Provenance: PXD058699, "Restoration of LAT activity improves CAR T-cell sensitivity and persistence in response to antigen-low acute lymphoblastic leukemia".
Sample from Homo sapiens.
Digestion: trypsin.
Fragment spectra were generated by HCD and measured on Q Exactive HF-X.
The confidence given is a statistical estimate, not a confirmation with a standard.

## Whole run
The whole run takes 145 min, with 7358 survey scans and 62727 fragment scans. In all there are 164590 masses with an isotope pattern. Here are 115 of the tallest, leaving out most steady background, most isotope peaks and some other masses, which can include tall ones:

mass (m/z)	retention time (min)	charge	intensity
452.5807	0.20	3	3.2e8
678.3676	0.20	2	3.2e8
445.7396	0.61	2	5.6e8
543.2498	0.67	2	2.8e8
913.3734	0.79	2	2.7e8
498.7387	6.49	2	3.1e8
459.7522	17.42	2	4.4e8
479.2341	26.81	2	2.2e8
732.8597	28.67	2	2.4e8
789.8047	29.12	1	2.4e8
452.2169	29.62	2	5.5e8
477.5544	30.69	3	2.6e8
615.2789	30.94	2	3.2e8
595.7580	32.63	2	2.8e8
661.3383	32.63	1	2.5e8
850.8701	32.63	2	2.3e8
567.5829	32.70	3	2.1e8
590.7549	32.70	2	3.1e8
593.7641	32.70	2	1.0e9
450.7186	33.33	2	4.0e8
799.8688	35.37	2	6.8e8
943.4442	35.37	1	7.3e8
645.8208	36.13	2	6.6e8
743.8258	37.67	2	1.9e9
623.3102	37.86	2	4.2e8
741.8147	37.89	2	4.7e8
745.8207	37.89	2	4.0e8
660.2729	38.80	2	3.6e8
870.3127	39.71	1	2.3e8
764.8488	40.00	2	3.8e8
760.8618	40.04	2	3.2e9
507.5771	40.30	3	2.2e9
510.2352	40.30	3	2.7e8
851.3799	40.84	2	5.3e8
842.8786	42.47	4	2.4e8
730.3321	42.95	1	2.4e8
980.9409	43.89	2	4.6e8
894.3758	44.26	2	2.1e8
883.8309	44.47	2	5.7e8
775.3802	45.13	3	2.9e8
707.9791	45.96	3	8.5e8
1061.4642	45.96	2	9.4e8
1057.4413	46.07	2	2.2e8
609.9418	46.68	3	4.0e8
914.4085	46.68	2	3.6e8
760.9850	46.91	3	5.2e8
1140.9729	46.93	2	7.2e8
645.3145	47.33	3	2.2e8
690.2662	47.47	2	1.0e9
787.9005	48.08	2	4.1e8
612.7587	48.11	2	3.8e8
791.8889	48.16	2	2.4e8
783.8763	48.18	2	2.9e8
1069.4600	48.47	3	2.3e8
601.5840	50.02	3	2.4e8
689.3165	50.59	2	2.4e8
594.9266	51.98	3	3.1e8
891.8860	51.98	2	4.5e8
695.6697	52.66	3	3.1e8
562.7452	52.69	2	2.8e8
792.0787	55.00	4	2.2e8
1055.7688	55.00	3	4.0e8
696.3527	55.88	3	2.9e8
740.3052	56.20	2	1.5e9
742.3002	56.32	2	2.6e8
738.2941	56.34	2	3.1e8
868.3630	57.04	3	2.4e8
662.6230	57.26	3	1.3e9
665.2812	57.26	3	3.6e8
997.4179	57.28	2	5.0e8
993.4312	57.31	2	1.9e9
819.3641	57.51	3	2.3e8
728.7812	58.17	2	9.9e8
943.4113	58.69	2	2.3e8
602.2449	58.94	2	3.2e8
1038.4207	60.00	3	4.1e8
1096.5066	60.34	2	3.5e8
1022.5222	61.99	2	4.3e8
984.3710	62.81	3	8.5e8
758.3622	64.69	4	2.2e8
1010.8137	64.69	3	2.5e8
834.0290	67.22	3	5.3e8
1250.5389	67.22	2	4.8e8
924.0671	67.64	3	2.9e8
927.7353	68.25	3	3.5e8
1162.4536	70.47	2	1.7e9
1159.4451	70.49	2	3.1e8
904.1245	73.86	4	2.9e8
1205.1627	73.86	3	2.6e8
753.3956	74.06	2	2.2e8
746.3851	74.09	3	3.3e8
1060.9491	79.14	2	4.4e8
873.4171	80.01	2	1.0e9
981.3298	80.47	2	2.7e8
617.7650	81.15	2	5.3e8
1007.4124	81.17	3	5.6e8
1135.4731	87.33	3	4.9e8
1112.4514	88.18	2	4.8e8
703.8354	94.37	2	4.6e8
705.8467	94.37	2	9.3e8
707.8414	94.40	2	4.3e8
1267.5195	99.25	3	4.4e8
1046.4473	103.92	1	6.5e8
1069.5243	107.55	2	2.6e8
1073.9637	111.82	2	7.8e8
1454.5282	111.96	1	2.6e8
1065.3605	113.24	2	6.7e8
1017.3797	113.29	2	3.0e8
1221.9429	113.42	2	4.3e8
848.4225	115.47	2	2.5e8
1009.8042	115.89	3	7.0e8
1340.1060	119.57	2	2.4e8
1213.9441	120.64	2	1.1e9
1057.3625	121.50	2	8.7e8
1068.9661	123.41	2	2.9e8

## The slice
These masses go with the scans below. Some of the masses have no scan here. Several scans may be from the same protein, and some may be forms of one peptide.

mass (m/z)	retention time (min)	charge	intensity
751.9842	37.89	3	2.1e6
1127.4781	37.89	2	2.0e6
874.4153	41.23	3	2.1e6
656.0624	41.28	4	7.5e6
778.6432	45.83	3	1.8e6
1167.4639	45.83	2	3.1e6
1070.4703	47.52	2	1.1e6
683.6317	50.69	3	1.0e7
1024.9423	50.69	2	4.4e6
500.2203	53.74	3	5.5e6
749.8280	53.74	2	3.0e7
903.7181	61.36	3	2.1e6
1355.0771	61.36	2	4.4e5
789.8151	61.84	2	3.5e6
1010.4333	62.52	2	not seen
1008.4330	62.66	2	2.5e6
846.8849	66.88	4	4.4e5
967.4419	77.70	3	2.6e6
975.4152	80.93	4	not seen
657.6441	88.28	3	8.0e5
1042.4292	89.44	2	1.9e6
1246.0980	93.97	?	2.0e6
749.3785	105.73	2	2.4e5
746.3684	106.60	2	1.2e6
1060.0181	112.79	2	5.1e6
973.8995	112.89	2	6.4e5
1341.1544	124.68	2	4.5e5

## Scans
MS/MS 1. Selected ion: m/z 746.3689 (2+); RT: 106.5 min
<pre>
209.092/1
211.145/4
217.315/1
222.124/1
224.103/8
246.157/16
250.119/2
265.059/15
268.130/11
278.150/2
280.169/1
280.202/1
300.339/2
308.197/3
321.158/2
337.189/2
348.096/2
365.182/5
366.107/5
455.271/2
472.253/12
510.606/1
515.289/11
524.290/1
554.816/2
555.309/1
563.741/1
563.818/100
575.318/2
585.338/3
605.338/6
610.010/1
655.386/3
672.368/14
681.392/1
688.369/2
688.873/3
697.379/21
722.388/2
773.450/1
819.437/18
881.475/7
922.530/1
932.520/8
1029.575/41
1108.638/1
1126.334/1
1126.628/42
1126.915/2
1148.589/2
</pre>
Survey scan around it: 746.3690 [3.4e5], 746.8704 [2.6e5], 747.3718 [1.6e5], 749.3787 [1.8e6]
Match: S[Phospho]PTPPLFSLPEAR
Confidence in the match: 0.80
Competing matches: SPT[Phospho]PPLFSLPEAR, probability 0.20
These differ only in where the modification sits.
Fragment annotation under the best match:
246.157	y2
472.253	y4
585.338	y5
672.368	y6
819.437	y7
932.520	y8
1029.575	y9
515.289	y9++
1126.628	y10
563.818	y10++
265.059	b2
366.107	b3
554.816	y10-H2O++
555.309	y10-NH3++
605.338	y11-H2O++
268.130	b3-H3PO4
348.096	b3-H2O
365.182	b4-H3PO4
575.318	b6-H3PO4
722.388	b7-H3PO4
697.379	prec-H3PO4++
211.145	internal PL
308.197	internal PPL
655.386	internal PPLFSL

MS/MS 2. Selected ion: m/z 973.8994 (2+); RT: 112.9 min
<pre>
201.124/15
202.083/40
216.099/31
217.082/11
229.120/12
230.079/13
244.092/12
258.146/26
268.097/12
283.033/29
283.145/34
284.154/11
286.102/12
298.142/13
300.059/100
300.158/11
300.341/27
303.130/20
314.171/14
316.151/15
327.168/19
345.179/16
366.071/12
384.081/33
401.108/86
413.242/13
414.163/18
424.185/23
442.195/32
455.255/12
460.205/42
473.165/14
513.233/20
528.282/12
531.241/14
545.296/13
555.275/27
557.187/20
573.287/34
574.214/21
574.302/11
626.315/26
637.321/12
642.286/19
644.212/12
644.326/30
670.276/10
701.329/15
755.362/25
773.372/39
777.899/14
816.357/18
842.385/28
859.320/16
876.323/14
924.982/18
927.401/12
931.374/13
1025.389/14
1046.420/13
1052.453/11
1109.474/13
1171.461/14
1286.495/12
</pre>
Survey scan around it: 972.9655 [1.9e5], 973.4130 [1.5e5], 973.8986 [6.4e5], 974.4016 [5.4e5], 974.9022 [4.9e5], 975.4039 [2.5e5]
Match: SGLSDLAESLTNDNETNS[Phospho]
Confidence in the match: 0.98
Fragment annotation:
300.059	y2
401.108	y3
258.146	b3
345.179	b4
460.205	b5
573.287	b6
644.326	b7
773.372	b8
202.083	y2-H3PO4
283.033	y2-NH3
303.130	y3-H3PO4
384.081	y3-NH3
876.323	y8-H3PO4
327.168	b4-H2O
442.195	b5-H2O
555.275	b6-H2O
626.315	b7-H2O
755.362	b8-H2O
842.385	b9-H2O
545.296	a6
201.124	internal LS
216.099	internal TN
217.082	internal ES
229.120	internal DL
230.079	internal ND
244.092	internal NE
298.142	internal LSD-H2O
300.158	internal DLA
314.171	internal LAE
316.151	internal LSD
473.165	internal NDNE

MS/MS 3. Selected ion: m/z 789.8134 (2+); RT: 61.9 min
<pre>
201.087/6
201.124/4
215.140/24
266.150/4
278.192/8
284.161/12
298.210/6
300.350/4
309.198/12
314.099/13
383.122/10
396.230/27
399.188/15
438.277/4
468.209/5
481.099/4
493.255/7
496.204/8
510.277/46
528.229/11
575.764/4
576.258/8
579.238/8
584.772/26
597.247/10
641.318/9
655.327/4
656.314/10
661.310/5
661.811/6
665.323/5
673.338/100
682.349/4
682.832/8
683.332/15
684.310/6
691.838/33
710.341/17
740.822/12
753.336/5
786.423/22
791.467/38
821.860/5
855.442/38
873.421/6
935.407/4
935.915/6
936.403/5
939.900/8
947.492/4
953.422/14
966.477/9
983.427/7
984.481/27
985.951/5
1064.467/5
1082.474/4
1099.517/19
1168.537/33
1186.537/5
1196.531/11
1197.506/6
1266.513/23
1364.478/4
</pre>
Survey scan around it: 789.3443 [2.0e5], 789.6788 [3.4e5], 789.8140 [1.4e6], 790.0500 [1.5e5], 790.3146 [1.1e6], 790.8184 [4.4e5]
Match: TLS[Phospho]DES[Phospho]IYNSQR[Label:13C(6)]
Confidence in the match: 0.98
Fragment annotation:
309.198	y2
396.230	y3
510.277	y4
673.338	y5
786.423	y6
953.422	y7
1082.474	y8
1197.506	y9
1364.478	y10
215.140	b2
493.255	y4-NH3
655.327	y5-H2O
656.314	y5-NH3
855.442	y7-H3PO4
935.407	y7-H2O
936.403	y7-NH3
468.209	y7-H2O++
984.481	y8-H3PO4
1064.467	y8-H2O
1099.517	y9-H3PO4
1266.513	y10-H3PO4
284.161	b3-H3PO4
399.188	b4-H3PO4
528.229	b5-H3PO4
740.822	prec-H3PO4++

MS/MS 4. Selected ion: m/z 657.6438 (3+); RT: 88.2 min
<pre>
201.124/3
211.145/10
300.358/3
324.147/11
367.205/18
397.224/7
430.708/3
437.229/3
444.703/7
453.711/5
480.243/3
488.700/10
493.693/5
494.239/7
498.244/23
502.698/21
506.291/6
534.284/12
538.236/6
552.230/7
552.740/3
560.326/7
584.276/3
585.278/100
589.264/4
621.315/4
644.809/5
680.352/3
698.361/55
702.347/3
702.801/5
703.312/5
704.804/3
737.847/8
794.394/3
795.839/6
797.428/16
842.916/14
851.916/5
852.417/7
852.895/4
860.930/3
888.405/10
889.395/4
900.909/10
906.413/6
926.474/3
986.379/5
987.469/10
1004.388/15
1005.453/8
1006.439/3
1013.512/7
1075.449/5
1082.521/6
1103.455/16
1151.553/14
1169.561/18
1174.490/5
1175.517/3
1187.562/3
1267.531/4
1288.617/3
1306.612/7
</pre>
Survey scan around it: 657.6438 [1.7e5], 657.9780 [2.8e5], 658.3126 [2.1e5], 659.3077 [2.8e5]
Match: VAPLWHSS[Phospho]SEVISMADR[Label:13C(6)]
Confidence in the match: 0.75
Competing matches: VAPLWHS[Phospho]SSEVISMADR[Label:13C(6)], probability 0.15; VAPLWHSSS[Phospho]EVISMADR[Label:13C(6)], probability 0.10
These differ only in where the modification sits.
Fragment annotation under the best match:
367.205	y3
498.244	y4
585.278	y5
698.361	y6
797.428	y7
926.474	y8
1013.512	y9
1267.531	y11
702.801	y12++
795.839	y13++
900.909	y15++
1174.490	b10
680.352	y6-H2O
1082.521	y10-H3PO4
1169.561	y11-H3PO4
1306.612	y12-H3PO4
851.916	y15-H3PO4++
201.124	internal IS
211.145	internal PL
324.147	internal WH
397.224	internal PLW
437.229	internal LWH
534.284	internal PLWH
621.315	internal PLWHS
852.417	y15-H3PO4++ isotope

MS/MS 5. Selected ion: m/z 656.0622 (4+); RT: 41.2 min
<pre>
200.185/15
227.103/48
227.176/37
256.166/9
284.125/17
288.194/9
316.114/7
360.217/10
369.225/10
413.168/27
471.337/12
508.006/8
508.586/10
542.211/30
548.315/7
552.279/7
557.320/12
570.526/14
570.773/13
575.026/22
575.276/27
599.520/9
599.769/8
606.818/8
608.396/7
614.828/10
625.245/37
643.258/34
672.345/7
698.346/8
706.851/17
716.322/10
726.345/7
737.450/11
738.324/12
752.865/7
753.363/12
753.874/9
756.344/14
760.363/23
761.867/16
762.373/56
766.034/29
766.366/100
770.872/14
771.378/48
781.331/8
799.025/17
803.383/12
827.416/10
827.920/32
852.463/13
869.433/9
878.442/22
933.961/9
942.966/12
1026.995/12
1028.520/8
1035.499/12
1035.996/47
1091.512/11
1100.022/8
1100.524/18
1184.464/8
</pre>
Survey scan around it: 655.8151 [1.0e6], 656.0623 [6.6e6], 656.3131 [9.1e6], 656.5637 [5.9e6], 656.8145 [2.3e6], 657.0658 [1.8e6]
Match: LLPEGEETLES[Phospho]DDEK[Label:2H(4)]DEHTSK[Label:2H(4)]K[Label:2H(4)]
Confidence in the match: 0.99
Fragment annotation:
471.337	y4
608.396	y5
737.450	y6
369.225	y6++
852.463	y7
557.320	y9++
614.828	y10++
672.345	y11++
799.025	y20+++
599.520	y20++++
227.176	b2
869.433	b8
360.217	y6-H2O++
548.315	y9-H2O++
706.851	y12-H3PO4++
771.378	y13-H3PO4++
827.920	y14-H3PO4++
878.442	y15-H3PO4++
942.966	y16-H3PO4++
1035.996	y18-H3PO4++
1100.524	y19-H3PO4++
284.125	internal PEG
316.114	internal EGE
413.168	internal PEGE
542.211	internal PEGEE
643.258	internal PEGEET
599.769	y20++++ isotope

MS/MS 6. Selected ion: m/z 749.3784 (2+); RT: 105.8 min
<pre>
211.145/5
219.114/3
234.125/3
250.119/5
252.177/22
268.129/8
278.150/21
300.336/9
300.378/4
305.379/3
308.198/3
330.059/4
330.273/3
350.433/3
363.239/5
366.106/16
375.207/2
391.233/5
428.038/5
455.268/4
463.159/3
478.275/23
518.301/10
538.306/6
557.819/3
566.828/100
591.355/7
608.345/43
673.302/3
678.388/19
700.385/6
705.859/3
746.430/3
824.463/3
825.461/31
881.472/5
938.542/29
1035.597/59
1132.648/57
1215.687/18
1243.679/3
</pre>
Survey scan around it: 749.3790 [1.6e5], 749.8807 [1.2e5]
Match: SPT[Phospho]PPLFSLPEAR[Label:13C(6)]
Confidence in the match: 0.98
Fragment annotation:
252.177	y2
478.275	y4
591.355	y5
678.388	y6
825.461	y7
938.542	y8
1035.597	y9
518.301	y9++
1132.648	y10
566.828	y10++
705.859	y12++
366.106	b3
463.159	b4
673.302	b6
557.819	y10-H2O++
1215.687	y11-H3PO4
608.345	y11-H3PO4++
268.129	b3-H3PO4
700.385	prec-H3PO4++
211.145	internal PL
308.198	internal PPL
455.268	internal PPLF

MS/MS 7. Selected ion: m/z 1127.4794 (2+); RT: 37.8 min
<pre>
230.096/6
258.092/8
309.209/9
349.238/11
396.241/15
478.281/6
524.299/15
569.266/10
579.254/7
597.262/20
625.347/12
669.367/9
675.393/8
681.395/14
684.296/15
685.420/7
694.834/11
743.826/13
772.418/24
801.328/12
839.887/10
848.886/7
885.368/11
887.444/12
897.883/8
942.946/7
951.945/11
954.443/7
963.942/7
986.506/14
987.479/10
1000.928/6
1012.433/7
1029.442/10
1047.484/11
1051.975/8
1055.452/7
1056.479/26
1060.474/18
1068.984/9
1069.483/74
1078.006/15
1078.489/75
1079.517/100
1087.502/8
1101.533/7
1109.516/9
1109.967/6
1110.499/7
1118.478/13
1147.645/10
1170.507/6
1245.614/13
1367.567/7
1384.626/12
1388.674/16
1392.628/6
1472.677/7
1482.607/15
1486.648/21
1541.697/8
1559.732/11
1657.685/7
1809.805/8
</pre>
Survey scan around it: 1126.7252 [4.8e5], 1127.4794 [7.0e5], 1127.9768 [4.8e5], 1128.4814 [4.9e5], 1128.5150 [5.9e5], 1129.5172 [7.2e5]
Match: TEGTAHSSNTS[Phospho]DVDFTGASSAK[Label:2H(4)]
Confidence in the match: 0.70
Competing matches: TEGTAHSSNT[Phospho]SDVDFTGASSAK[Label:2H(4)], probability 0.25
These differ only in where the modification sits.
Fragment annotation under the best match:
309.209	y3
396.241	y4
524.299	y6
625.347	y7
772.418	y8
887.444	y9
986.506	y10
1101.533	y11
1657.685	y16
897.883	y17++
1012.433	y20++
597.262	b6
684.296	b7
885.368	b9
1472.677	y15-H3PO4
1559.732	y16-H3PO4
848.886	y17-H3PO4++
579.254	b6-H2O
1055.452	b11-H3PO4
569.266	a6
1078.489	prec-H3PO4++
1118.478	prec-H2O++

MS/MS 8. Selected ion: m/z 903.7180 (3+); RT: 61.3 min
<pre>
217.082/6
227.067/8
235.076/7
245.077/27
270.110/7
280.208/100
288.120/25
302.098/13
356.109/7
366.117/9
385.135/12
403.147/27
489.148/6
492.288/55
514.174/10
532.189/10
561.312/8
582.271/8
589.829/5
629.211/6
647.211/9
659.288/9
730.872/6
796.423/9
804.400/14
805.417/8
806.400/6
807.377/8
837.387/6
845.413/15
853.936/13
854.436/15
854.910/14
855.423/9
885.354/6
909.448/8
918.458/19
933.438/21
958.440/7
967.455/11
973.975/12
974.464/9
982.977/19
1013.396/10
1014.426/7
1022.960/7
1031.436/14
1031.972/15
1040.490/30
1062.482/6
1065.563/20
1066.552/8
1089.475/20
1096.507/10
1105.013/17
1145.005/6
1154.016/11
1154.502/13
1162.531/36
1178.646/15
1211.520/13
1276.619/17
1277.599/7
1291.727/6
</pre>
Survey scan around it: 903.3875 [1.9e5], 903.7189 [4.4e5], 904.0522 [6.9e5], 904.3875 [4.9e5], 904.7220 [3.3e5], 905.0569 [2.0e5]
Match: TGEDEDEEDNDALLK[Label:2H(4)]ENES[Phospho]PDVR[Label:13C(6)]
Confidence in the match: 0.99
Fragment annotation:
280.208	y2
492.288	y4
659.288	y5
582.271	y9++
1276.619	y10
730.872	y12++
845.413	y14++
967.455	y16++
1031.972	y17++
1089.475	y18++
1154.016	y19++
1211.520	y20++
288.120	b3
403.147	b4
532.189	b5
647.211	b6
561.312	y5-H3PO4
804.400	y7-H3PO4
885.354	y7-NH3
933.438	y8-H3PO4
1013.396	y8-H2O
1065.563	y9-H3PO4
1178.646	y10-H3PO4
589.829	y10-H3PO4++
1291.727	y11-H3PO4
796.423	y14-H3PO4++
853.936	y15-H3PO4++
918.458	y16-H3PO4++
958.440	y16-H2O++
982.977	y17-H3PO4++
1022.960	y17-H2O++
1040.490	y18-H3PO4++
1105.013	y19-H3PO4++
1145.005	y19-H2O++
1162.531	y20-H3PO4++
270.110	b3-H2O
385.135	b4-H2O
514.174	b5-H2O
629.211	b6-H2O
217.082	internal ED-CO
227.067	internal ED-H2O
245.077	internal ED
302.098	internal GED
489.148	internal EDED
854.436	y15-H3PO4++ isotope

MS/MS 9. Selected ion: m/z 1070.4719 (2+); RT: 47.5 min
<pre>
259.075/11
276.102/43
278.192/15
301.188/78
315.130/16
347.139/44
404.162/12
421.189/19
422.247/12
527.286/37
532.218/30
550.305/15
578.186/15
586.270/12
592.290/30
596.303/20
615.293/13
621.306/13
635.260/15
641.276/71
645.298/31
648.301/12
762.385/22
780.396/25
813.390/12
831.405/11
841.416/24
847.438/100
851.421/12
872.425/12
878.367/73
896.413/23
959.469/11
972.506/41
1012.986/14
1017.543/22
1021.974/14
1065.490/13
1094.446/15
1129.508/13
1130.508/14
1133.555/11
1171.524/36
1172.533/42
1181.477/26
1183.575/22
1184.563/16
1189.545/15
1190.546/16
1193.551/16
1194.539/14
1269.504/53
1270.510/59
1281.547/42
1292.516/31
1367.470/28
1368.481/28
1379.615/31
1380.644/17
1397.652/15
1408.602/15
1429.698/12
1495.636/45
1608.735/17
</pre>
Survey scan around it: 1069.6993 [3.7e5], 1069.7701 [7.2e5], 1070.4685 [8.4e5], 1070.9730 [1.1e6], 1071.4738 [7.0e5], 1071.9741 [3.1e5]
Match: M[Oxidation]QAGQISVQSSEPSS[Phospho]PEPGK
Confidence in the match: 0.95
Fragment annotation:
301.188	y3
527.286	y5
878.367	y8
1094.446	y10
1181.477	y11
1408.602	y13
1495.636	y14
1608.735	y15
276.102	b2
347.139	b3
404.162	b4
532.218	b5
645.298	b6
831.405	b8
959.469	b9
596.303	y6-H3PO4
780.396	y8-H3PO4
1292.516	y12-NH3
1397.652	y14-H3PO4
259.075	b2-NH3
813.390	b8-H2O
578.186	internal PSS[Phospho]PE

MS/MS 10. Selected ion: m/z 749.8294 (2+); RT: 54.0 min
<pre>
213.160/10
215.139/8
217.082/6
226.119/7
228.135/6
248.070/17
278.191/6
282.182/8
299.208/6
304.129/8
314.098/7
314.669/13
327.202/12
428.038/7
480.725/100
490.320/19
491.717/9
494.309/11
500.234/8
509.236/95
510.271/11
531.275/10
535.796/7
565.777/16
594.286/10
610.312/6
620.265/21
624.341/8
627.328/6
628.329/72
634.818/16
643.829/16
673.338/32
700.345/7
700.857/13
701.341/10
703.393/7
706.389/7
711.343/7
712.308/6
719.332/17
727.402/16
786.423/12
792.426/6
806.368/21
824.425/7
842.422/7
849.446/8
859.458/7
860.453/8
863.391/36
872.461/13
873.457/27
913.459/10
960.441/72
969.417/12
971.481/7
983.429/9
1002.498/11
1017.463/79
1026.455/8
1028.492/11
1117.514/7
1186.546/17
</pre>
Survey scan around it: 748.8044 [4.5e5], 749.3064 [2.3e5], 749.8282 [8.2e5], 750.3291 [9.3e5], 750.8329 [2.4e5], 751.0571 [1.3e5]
Compared with scan 3, this peptide measures about 79.97 Da lighter. Recurring here: scan 3's b2, y4, y5 and y6. Shifted by that mass: scan 3's y7 to 873.457, y8 to 1002.498.
Match: TLS[Phospho]DESIYNSQR[Label:13C(6)]
Confidence in the match: 0.85
Competing matches: something else, probability 0.15
Fragment annotation:
510.271	y4
673.338	y5
786.423	y6
873.457	y7
1002.498	y8
215.139	b2
1186.546	y10-H3PO4

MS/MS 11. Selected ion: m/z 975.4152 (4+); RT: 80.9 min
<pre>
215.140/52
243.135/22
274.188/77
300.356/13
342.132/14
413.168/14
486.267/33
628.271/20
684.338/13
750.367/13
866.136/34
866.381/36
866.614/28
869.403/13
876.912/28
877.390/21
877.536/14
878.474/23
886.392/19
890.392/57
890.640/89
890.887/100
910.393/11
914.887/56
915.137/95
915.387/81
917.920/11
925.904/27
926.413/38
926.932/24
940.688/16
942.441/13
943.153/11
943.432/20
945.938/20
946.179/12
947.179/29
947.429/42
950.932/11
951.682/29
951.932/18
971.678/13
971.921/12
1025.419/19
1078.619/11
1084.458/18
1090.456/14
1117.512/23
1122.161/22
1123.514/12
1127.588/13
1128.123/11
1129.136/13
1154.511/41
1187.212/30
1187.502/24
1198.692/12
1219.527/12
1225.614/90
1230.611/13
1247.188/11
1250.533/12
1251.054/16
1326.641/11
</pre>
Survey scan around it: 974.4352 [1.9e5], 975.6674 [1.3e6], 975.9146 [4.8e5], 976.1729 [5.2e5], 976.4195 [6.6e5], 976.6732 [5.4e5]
Match: ELPPPS[Phospho]EEIKTGEDEDEEDNDALLKENES[Phospho]PDVR
Confidence in the match: 0.30
Competing matches: ELPPPSEEIKT[Phospho]GEDEDEEDNDALLKENES[Phospho]PDVR, probability 0.30; something else, probability 0.40
These differ only in where the modification sits.
Fragment annotation under the best match:
274.188	y2
486.267	y4
1084.458	y18++
943.153	y32++++
243.135	b2
866.381	b15++
684.338	y6-H3PO4
1250.533	y22-H3PO4++
914.887	b16-H2O++
215.140	a2
950.932	prec-H3PO4++++
915.387	b16-H2O++ isotope

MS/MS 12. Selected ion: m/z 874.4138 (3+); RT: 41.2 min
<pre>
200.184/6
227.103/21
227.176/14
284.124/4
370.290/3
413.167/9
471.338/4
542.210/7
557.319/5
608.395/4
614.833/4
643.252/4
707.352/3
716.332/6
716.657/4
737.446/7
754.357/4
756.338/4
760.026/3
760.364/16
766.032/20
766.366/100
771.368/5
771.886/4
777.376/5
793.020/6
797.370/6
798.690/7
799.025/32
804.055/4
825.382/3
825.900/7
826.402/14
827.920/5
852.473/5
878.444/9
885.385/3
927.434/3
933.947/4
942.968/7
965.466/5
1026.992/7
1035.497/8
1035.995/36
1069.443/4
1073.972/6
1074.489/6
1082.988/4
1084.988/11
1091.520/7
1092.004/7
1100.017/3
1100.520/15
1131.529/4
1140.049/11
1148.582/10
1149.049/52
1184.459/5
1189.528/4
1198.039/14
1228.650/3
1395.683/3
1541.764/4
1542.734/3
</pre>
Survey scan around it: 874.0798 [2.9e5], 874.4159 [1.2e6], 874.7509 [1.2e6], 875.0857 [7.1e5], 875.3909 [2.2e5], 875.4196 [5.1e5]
The same neutral mass as scan 5, at another charge and at about the same time. Shared peaks include scan 5's b2, y4, y5, y6, y7, y9++, y10++ and y20+++.
Match: LLPEGEETLES[Phospho]DDEK[Label:2H(4)]DEHTSK[Label:2H(4)]K[Label:2H(4)]
Confidence in the match: 0.95
Fragment annotation:
370.290	y3
471.338	y4
608.395	y5
737.446	y6
852.473	y7
557.319	y9++
1228.650	y10
614.833	y10++
927.434	y15++
1084.988	y18++
1198.039	y20++
799.025	y20+++
227.176	b2
885.385	b15++
1541.764	y13-H3PO4
771.368	y13-H3PO4++
827.920	y14-H3PO4++
878.444	y15-H3PO4++
942.968	y16-H3PO4++
1035.995	y18-H3PO4++
1100.520	y19-H3PO4++
1149.049	y20-H3PO4++
1189.528	y20-NH3++
284.124	internal PEG
413.167	internal PEGE
542.210	internal PEGEE

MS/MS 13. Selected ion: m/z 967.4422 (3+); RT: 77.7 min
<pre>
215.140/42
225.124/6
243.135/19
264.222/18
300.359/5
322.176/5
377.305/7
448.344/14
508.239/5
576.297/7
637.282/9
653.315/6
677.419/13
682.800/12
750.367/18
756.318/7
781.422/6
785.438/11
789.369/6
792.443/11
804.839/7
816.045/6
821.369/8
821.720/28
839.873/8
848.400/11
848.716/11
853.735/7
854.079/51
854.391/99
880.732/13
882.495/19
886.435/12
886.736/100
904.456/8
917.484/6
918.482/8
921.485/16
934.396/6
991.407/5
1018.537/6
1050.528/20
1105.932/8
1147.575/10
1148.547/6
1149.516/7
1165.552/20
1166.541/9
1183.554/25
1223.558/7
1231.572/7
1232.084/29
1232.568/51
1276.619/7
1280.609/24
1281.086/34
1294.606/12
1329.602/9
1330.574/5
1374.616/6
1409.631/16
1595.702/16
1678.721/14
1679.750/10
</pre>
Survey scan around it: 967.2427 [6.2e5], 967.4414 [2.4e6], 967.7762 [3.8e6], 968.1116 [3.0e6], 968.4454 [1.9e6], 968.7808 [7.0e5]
Match: ELPPPSEEIK[Label:2H(4)]T[Phospho]GEDEDEEDNDALLK[Label:2H(4)]
Confidence in the match: 0.65
Competing matches: ELPPPS[Phospho]EEIK[Label:2H(4)]TGEDEDEEDNDALLK[Label:2H(4)], probability 0.30
These differ only in where the modification sits.
Fragment annotation under the best match:
264.222	y2
377.305	y3
448.344	y4
677.419	y6
792.443	y7
921.485	y8
1050.528	y9
1165.552	y10
1294.606	y11
1409.631	y12
1595.702	y14
1281.086	y22++
1329.602	y23++
886.736	y23+++
243.135	b2
750.367	b7
653.315	b11++
904.456	y8-NH3
1148.547	y10-NH3
1678.721	y15-H3PO4
839.873	y15-H3PO4++
1183.554	y21-H3PO4++
1223.558	y21-H2O++
1232.084	y22-H3PO4++
1280.609	y23-H3PO4++
225.124	b2-H2O
322.176	b3-H2O
215.140	a2
508.239	internal PPPSE
637.282	internal PPPSEE

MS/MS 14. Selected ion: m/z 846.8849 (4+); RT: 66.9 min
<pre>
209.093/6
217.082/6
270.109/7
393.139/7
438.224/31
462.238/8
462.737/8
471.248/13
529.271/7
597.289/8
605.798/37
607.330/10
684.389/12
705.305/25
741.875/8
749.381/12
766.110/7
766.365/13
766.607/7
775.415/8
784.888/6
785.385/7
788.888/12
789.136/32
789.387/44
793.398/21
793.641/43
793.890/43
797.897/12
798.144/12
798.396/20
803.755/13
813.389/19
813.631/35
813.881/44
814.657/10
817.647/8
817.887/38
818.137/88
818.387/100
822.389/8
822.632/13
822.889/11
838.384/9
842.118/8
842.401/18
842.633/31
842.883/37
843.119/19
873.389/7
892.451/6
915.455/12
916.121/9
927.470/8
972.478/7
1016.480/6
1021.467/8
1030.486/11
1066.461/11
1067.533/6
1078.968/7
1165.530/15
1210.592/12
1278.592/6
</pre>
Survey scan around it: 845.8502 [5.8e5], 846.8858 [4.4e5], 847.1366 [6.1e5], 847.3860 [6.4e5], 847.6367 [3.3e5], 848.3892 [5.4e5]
Match: QPS[Phospho]DSS[Phospho]VDK[Label:2H(4)]FVLR[Label:13C(6)]DEATEPGDQENK[Label:2H(4)]PC[Carbamidomethyl]R[Label:13C(6)]
Confidence in the match: 0.15
Competing matches: QPSDS[Phospho]S[Phospho]VDK[Label:2H(4)]FVLR[Label:13C(6)]DEATEPGDQENK[Label:2H(4)]PC[Carbamidomethyl]R[Label:13C(6)], probability 0.15; QPS[Phospho]DS[Phospho]SVDK[Label:2H(4)]FVLR[Label:13C(6)]DEATEPGDQENK[Label:2H(4)]PC[Carbamidomethyl]R[Label:13C(6)], probability 0.15; QPS[Phospho]DSSVDK[Label:2H(4)]FVLR[Label:13C(6)]DEAT[Phospho]EPGDQENK[Label:2H(4)]PC[Carbamidomethyl]R[Label:13C(6)], probability 0.05; something else, probability 0.50
These differ only in where the modification sits.
Fragment annotation under the best match:
438.224	y3
684.389	y5
471.248	y7++
1210.592	y10
605.798	y10++
803.755	y20+++
462.238	y7-H2O++
462.737	y7-NH3++
597.289	y10-NH3++
209.093	b2-NH3
1078.968	b18-H2O++
822.389	prec-H3PO4++++
842.633	prec-NH3++++
842.883	prec-NH3++++ isotope

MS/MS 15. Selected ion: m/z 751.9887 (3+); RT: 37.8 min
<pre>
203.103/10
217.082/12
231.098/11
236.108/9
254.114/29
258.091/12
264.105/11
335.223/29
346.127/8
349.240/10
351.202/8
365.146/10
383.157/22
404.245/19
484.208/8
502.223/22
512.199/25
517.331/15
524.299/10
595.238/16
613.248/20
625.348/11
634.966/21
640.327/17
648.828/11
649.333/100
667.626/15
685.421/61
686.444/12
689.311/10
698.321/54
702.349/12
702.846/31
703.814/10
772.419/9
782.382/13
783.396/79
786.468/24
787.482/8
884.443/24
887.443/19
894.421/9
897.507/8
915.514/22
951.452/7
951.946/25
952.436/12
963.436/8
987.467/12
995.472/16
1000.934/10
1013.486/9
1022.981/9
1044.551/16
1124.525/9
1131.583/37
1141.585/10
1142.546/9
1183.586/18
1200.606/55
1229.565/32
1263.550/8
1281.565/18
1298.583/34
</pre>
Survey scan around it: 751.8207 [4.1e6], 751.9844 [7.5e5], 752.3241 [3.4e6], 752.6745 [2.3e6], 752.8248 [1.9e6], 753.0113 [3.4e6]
Match: TEGTAHSSNTS[Phospho]DVDFTGASSAK[Label:2H(4)]
Confidence in the match: 0.15
Competing matches: TEGTAHSS[Phospho]NTSDVDFTGASSAK[Label:2H(4)], probability 0.10; TEGTAHS[Phospho]SNTSDVDFTGASSAK[Label:2H(4)], probability 0.10; TEGTAHSSNT[Phospho]SDVDFTGASSAK[Label:2H(4)], probability 0.10; something else, probability 0.55
These differ only in where the modification sits.
Fragment annotation under the best match:
524.299	y6
625.348	y7
772.419	y8
887.443	y9
231.098	b2
963.436	y20-H3PO4++
203.103	a2

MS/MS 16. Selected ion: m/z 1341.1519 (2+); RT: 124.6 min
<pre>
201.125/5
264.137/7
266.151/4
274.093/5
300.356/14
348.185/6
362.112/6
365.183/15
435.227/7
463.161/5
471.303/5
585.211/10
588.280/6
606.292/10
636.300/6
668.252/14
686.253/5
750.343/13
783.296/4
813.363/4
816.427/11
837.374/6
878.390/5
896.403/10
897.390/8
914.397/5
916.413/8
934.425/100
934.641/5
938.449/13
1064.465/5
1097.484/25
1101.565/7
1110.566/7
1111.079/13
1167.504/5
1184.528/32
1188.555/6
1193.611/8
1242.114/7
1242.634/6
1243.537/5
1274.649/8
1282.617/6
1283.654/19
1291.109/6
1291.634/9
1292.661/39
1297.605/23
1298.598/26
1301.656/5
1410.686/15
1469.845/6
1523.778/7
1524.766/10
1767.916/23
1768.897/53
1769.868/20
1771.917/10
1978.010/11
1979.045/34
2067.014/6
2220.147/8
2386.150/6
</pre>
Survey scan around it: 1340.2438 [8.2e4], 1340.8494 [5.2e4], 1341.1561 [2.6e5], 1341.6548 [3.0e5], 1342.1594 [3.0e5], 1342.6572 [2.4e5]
Match: TPPS[Phospho]PGSPLPFLLLSYPSGGGGSSGSGK
Confidence in the match: 0.75
Competing matches: T[Phospho]PPSPGSPLPFLLLSYPSGGGGSSGSGK, probability 0.20
These differ only in where the modification sits.
Fragment annotation under the best match:
348.185	y4
435.227	y5
636.300	y8
750.343	y10
837.374	y11
934.425	y12
1097.484	y13
1184.528	y14
1297.605	y15
1410.686	y16
1523.778	y17
1767.916	y19
1978.010	y21
2386.150	y25
1242.114	y26++
463.161	b4
914.397	b9
916.413	y12-H2O
1167.504	y14-NH3
1101.565	y24-NH3++
365.183	b4-H3PO4
606.292	b7-H3PO4
686.253	b7-H2O
783.296	b8-H2O
816.427	b9-H3PO4
896.403	b9-H2O
201.125	internal LS
362.112	internal PPS[Phospho]
1298.598	y15 isotope

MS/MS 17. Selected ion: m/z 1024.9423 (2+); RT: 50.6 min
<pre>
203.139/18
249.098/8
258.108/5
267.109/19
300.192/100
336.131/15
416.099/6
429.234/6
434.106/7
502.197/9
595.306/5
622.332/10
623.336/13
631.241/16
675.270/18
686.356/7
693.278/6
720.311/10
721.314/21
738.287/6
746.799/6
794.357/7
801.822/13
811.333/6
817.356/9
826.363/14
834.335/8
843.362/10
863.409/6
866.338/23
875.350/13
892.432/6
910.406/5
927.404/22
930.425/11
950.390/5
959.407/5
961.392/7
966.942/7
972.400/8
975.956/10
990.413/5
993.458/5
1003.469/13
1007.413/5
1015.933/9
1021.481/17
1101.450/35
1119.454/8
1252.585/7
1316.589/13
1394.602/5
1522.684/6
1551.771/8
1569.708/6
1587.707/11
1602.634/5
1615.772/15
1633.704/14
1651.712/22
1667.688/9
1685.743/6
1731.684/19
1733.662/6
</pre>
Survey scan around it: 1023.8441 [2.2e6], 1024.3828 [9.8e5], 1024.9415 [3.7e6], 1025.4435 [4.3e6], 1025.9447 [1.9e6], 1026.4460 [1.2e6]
Match: EHS[Phospho]PR[Label:13C(6)]PAEEPM[Oxidation]EQEPAL
Confidence in the match: 0.99
Fragment annotation:
203.139	y2
300.192	y3
429.234	y4
930.425	y8
1615.772	y14
267.109	b2
434.106	b3
693.278	b5
990.413	b8
1119.454	b9
746.799	b12++
875.350	b14++
1551.771	y14-CH4SO
249.098	b2-H2O
336.131	b3-H3PO4
416.099	b3-H2O
595.306	b5-H3PO4
675.270	b5-H2O
843.362	b7-H2O
892.432	b8-H3PO4
972.400	b8-H2O
1021.481	b9-H3PO4
1101.450	b9-H2O
1394.602	b12-H3PO4
738.287	b12-NH3++
1522.684	b13-H3PO4
1602.634	b13-H2O
801.822	b13-H2O++
1651.712	b14-H3PO4
1731.684	b14-H2O
826.363	b14-H3PO4++
866.338	b14-H2O++
910.406	b16-H3PO4++
950.390	b16-H2O++
975.956	prec-H3PO4++
1015.933	prec-H2O++
258.108	internal EQ
502.197	internal PM[Oxidation]EQ
631.241	internal PM[Oxidation]EQE
686.356	internal PR[Label:13C(6)]PAEE

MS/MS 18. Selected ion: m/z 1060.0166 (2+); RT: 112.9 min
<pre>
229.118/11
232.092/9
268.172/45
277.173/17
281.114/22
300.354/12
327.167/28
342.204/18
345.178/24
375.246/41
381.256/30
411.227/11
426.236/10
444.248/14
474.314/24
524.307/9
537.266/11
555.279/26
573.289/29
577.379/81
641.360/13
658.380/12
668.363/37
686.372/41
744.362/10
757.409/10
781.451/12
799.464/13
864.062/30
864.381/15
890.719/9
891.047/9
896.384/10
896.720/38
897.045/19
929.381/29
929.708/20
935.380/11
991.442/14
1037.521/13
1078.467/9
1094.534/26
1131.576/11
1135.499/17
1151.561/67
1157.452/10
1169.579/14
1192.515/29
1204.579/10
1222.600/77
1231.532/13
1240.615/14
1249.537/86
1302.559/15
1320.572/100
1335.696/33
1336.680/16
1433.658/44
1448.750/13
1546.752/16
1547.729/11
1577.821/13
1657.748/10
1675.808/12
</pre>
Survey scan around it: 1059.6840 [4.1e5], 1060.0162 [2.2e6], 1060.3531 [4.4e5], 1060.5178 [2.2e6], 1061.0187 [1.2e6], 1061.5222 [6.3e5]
Match: SGSIVELIAGGGSSC[Carbamidomethyl]S[Phospho]PVLSR[Label:13C(6)]
Confidence in the match: 0.90
Competing matches: SGSIVELIAGGGSS[Phospho]C[Carbamidomethyl]SPVLSR[Label:13C(6)], probability 0.05
These differ only in where the modification sits.
Fragment annotation under the best match:
268.172	y2
381.256	y3
577.379	y5
991.442	y8
1078.467	y9
1135.499	y10
1192.515	y11
1249.537	y12
1320.572	y13
1433.658	y14
1546.752	y15
1675.808	y16
232.092	b3
345.178	b4
444.248	b5
573.289	b6
686.372	b7
799.464	b8
1037.521	y10-H3PO4
1094.534	y11-H3PO4
1151.561	y12-H3PO4
1231.532	y12-H2O
1222.600	y13-H3PO4
1302.559	y13-H2O
1335.696	y14-H3PO4
1448.750	y15-H3PO4
1577.821	y16-H3PO4
327.167	b4-H2O
426.236	b5-H2O
555.279	b6-H2O
668.363	b7-H2O
781.451	b8-H2O
658.380	a7
229.118	internal VE
342.204	internal IVE

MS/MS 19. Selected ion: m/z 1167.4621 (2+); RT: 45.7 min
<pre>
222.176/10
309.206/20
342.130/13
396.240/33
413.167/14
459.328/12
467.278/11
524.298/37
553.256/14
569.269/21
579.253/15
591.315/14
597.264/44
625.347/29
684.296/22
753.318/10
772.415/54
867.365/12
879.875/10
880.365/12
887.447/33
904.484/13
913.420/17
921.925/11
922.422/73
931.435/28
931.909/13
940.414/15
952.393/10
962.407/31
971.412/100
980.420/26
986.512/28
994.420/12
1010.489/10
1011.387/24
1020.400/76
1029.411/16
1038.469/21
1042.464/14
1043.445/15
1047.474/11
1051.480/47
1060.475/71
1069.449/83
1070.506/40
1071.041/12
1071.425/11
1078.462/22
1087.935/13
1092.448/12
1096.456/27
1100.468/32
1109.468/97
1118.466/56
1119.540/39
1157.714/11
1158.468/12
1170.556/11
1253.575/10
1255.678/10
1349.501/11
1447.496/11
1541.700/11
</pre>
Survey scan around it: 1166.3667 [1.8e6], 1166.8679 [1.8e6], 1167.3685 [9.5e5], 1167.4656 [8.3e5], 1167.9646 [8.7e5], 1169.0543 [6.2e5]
Match: TEGTAHSS[Phospho]NTS[Phospho]DVDFTGASSAK[Label:2H(4)]
Confidence in the match: 0.65
Competing matches: TEGTAHSS[Phospho]NT[Phospho]SDVDFTGASSAK[Label:2H(4)], probability 0.15; TEGTAHSSNT[Phospho]S[Phospho]DVDFTGASSAK[Label:2H(4)], probability 0.15
These differ only in where the modification sits.
Fragment annotation under the best match:
222.176	y2
309.206	y3
396.240	y4
467.278	y5
524.298	y6
625.347	y7
772.415	y8
887.447	y9
986.512	y10
597.264	b6
684.296	b7
1170.556	y12-H3PO4
579.253	b6-H2O
753.318	b8-H3PO4
867.365	b9-H3PO4
1349.501	b13-H3PO4
569.269	a6
1118.466	prec-H3PO4++
1158.468	prec-H2O++

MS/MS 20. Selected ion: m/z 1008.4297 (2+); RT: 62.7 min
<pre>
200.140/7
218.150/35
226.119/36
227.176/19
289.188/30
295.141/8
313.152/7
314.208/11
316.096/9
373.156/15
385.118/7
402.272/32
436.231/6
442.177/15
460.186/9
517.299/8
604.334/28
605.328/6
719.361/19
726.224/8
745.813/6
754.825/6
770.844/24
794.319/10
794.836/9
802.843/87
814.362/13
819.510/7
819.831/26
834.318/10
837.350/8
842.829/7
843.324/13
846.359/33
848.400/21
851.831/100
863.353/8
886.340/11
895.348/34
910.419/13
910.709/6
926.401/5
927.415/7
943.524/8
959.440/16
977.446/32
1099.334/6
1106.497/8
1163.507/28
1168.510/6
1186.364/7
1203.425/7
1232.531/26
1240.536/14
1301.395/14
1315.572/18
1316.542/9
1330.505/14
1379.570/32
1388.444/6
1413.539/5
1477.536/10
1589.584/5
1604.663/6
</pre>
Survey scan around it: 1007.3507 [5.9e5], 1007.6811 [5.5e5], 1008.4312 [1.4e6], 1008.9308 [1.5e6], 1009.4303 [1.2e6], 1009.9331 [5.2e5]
Match: LLSPQM[Oxidation]S[Phospho]GEEEDSDLAAK
Confidence in the match: 0.99
Fragment annotation:
218.150	y2
289.188	y3
402.272	y4
517.299	y5
604.334	y6
719.361	y7
848.400	y8
977.446	y9
1106.497	y10
1163.507	y11
1330.505	y12
1477.536	y13
851.831	y15++
895.348	y16++
227.176	b2
314.208	b3
200.140	y2-H2O
1232.531	y12-H3PO4
1379.570	y13-H3PO4
1413.539	y13-CH4SO
802.843	y15-H3PO4++
819.831	y15-CH4SO++
842.829	y15-H2O++
843.324	y15-NH3++
846.359	y16-H3PO4++
863.353	y16-CH4SO++
886.340	y16-H2O++
959.440	prec-H3PO4++
226.119	internal PQ
295.141	internal SPQ-H2O
313.152	internal SPQ
373.156	internal PQM[Oxidation]
460.186	internal SPQM[Oxidation]

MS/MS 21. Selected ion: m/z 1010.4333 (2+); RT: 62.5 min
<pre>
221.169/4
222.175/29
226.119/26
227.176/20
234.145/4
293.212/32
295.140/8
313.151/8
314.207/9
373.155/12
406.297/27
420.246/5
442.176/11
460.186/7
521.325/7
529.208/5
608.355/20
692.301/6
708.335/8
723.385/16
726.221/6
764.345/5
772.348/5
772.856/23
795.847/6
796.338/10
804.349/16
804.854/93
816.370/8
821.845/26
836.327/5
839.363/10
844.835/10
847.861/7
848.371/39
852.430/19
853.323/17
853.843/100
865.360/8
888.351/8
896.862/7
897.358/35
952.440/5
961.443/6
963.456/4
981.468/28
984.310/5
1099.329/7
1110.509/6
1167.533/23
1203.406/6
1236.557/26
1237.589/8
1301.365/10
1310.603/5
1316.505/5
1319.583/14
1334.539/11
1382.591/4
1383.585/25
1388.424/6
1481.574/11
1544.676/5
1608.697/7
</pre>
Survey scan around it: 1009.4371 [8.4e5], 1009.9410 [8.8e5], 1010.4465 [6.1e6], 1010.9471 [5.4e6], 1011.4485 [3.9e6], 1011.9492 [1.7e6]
Compared with scan 20, the neutral mass is about 4.01 Da heavier. Shared peaks include that scan's b2 and b3. Moved by the same mass: that scan's y6 to 608.355, y7 to 723.385, y9 to 981.468, y10 to 1110.509, y11 to 1167.533.
Match: LLSPQM[Oxidation]S[Phospho]GEEEDSDLAAK[Label:2H(4)]
Confidence in the match: 0.90
Fragment annotation:
222.175	y2
293.212	y3
406.297	y4
521.325	y5
608.355	y6
723.385	y7
852.430	y8
981.468	y9
1110.509	y10
1167.533	y11
1334.539	y12
1481.574	y13
853.843	y15++
897.358	y16++
227.176	b2
314.207	b3
963.456	y9-H2O
1236.557	y12-H3PO4
1383.585	y13-H3PO4
692.301	y13-H3PO4++
1608.697	y15-H3PO4
804.854	y15-H3PO4++
821.845	y15-CH4SO++
844.835	y15-H2O++
848.371	y16-H3PO4++
865.360	y16-CH4SO++
888.351	y16-H2O++
836.327	b7-NH3
226.119	internal PQ
295.140	internal SPQ-H2O
313.151	internal SPQ
373.155	internal PQM[Oxidation]
460.186	internal SPQM[Oxidation]
726.221	internal PQM[Oxidation]S[Phospho]GE

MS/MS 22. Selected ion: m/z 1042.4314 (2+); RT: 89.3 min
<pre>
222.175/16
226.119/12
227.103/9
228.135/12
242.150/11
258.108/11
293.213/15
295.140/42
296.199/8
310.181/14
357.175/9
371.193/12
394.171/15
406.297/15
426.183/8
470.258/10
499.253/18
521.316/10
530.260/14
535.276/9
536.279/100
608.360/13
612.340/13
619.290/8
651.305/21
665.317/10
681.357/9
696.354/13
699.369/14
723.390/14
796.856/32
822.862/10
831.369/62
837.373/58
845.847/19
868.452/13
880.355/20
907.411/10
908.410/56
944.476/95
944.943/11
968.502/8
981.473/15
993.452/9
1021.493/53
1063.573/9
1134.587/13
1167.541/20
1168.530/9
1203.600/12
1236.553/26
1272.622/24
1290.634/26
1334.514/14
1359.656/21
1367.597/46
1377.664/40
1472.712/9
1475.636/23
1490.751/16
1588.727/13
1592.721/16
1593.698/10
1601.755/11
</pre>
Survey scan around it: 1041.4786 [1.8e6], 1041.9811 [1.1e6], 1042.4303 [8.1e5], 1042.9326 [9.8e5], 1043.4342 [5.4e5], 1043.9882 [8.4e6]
Against scan 21, this peptide measures about 64.00 Da heavier. Shared peaks include scan 21's y3, y4, y5, y6, y7, y9, y11 and y12.
Match: LLS[Phospho]PQMS[Phospho]GEEEDSDLAAK[Label:2H(4)]
Confidence in the match: 0.99
Fragment annotation:
222.175	y2
293.213	y3
406.297	y4
521.316	y5
608.360	y6
723.390	y7
981.473	y9
1167.541	y11
1334.514	y12
845.847	y15++
394.171	b3
619.290	b5
1236.553	y12-H3PO4
1367.597	y13-H3PO4
1592.721	y15-H3PO4
796.856	y15-H3PO4++
880.355	y16-H3PO4++
296.199	b3-H3PO4
993.452	prec-H3PO4++
371.193	internal DLAA

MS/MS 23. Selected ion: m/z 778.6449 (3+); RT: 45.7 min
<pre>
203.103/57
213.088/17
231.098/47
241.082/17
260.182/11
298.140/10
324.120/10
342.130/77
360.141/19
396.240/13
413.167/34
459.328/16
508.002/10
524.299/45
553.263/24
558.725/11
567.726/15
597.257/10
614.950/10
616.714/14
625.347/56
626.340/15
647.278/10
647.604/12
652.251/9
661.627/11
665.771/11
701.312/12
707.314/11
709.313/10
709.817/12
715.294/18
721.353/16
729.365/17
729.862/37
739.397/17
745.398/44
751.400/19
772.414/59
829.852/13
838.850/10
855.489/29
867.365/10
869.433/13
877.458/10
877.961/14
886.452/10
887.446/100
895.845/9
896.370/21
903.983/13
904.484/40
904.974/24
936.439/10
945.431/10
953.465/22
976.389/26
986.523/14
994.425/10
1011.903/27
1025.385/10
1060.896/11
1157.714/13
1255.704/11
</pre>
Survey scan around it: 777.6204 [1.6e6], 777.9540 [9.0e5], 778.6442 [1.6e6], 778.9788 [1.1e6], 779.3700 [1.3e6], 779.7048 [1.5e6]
Match: TEGTAHS[Phospho]SNTS[Phospho]DVDFTGASSAK[Label:2H(4)]
Confidence in the match: 0.25
Competing matches: TEGTAHSS[Phospho]NTS[Phospho]DVDFTGASSAK[Label:2H(4)], probability 0.20; TEGTAHS[Phospho]SNT[Phospho]SDVDFTGASSAK[Label:2H(4)], probability 0.15; TEGTAHSS[Phospho]NT[Phospho]SDVDFTGASSAK[Label:2H(4)], probability 0.15; something else, probability 0.25
These differ only in where the modification sits.
Fragment annotation under the best match:
396.240	y4
524.299	y6
625.347	y7
772.414	y8
887.446	y9
986.523	y10
231.098	b2
597.257	b6
869.433	y9-H2O
213.088	b2-H2O
867.365	b9-H3PO4
203.103	a2

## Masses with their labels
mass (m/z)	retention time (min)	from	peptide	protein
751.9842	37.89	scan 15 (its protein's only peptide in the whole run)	TEGTAHSSNTS[Phospho]DVDFTGASSAK[Label:2H(4)] (only a guess)	MTF2, if the peptide is right (rests on one peptide)
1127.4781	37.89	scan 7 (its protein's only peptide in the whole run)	TEGTAHSSNTS[Phospho]DVDFTGASSAK[Label:2H(4)] (site uncertain)	MTF2 (rests on one peptide)
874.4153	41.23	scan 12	LLPEGEETLES[Phospho]DDEK[Label:2H(4)]DEHTSK[Label:2H(4)]K[Label:2H(4)]	C1orf52
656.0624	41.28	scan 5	LLPEGEETLES[Phospho]DDEK[Label:2H(4)]DEHTSK[Label:2H(4)]K[Label:2H(4)]	C1orf52
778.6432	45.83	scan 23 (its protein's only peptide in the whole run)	TEGTAHS[Phospho]SNTS[Phospho]DVDFTGASSAK[Label:2H(4)] (only a guess)	MTF2, if the peptide is right (rests on one peptide)
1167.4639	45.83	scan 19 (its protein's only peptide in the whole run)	TEGTAHSS[Phospho]NTS[Phospho]DVDFTGASSAK[Label:2H(4)] (site uncertain)	MTF2 (rests on one peptide)
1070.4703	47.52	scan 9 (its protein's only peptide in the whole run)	M[Oxidation]QAGQISVQSSEPSS[Phospho]PEPGK	ZEB1 (rests on one peptide)
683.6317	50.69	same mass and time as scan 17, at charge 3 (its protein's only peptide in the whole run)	EHS[Phospho]PR[Label:13C(6)]PAEEPM[Oxidation]EQEPAL	HDAC5 (rests on one peptide)
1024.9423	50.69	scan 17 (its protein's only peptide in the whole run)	EHS[Phospho]PR[Label:13C(6)]PAEEPM[Oxidation]EQEPAL	HDAC5 (rests on one peptide)
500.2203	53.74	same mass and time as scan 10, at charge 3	TLS[Phospho]DESIYNSQR[Label:13C(6)]	SIPA1L1
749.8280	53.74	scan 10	TLS[Phospho]DESIYNSQR[Label:13C(6)]	SIPA1L1
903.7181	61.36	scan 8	TGEDEDEEDNDALLK[Label:2H(4)]ENES[Phospho]PDVR[Label:13C(6)]	THOC1
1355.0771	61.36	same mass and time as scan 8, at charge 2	TGEDEDEEDNDALLK[Label:2H(4)]ENES[Phospho]PDVR[Label:13C(6)]	THOC1
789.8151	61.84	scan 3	TLS[Phospho]DES[Phospho]IYNSQR[Label:13C(6)]	SIPA1L1
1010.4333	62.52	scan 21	LLSPQM[Oxidation]S[Phospho]GEEEDSDLAAK[Label:2H(4)]	HTT
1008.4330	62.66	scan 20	LLSPQM[Oxidation]S[Phospho]GEEEDSDLAAK	HTT
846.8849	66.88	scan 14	QPS[Phospho]DSS[Phospho]VDK[Label:2H(4)]FVLR[Label:13C(6)]DEATEPGDQENK[Label:2H(4)]PC[Carbamidomethyl]R[Label:13C(6)] (only a guess)	HTT, if the peptide is right
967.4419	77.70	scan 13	ELPPPSEEIK[Label:2H(4)]T[Phospho]GEDEDEEDNDALLK[Label:2H(4)] (site uncertain)	THOC1
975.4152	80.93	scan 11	ELPPPS[Phospho]EEIKTGEDEDEEDNDALLKENES[Phospho]PDVR (only a guess)	THOC1, if the peptide is right
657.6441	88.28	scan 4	VAPLWHSS[Phospho]SEVISMADR[Label:13C(6)] (site uncertain)	SIPA1L1
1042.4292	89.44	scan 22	LLS[Phospho]PQMS[Phospho]GEEEDSDLAAK[Label:2H(4)]	HTT
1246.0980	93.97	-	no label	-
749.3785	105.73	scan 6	SPT[Phospho]PPLFSLPEAR[Label:13C(6)]	THOC1
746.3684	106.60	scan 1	S[Phospho]PTPPLFSLPEAR (site uncertain)	THOC1
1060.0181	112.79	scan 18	SGSIVELIAGGGSSC[Carbamidomethyl]S[Phospho]PVLSR[Label:13C(6)] (site uncertain)	HTT
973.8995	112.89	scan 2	SGLSDLAESLTNDNETNS[Phospho]	THOC1
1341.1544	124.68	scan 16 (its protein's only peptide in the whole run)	TPPS[Phospho]PGSPLPFLLLSYPSGGGGSSGSGK (site uncertain)	RUFY3 (rests on one peptide)

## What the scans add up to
- Scans 1, 2, 6, 8 and 13: 4 peptides of THO complex subunit 1 (THOC1, Q96FV9). These scans cover residues 2-14, 532-564 and 640-657 of its 657 residues. Scan 11 may belong here too.
- Scans 3, 4 and 10: 2 peptides of Signal-induced proliferation-associated 1-like protein 1 (SIPA1L1, O43166). These scans cover residues 1359-1375 and 1583-1594 of its 1804 residues.
- Scans 18, 20, 21 and 22: 2 peptides of Huntingtin (HTT, P42858). These scans cover residues 417-437 and 1868-1885 of its 3142 residues. Scan 14 may belong here too.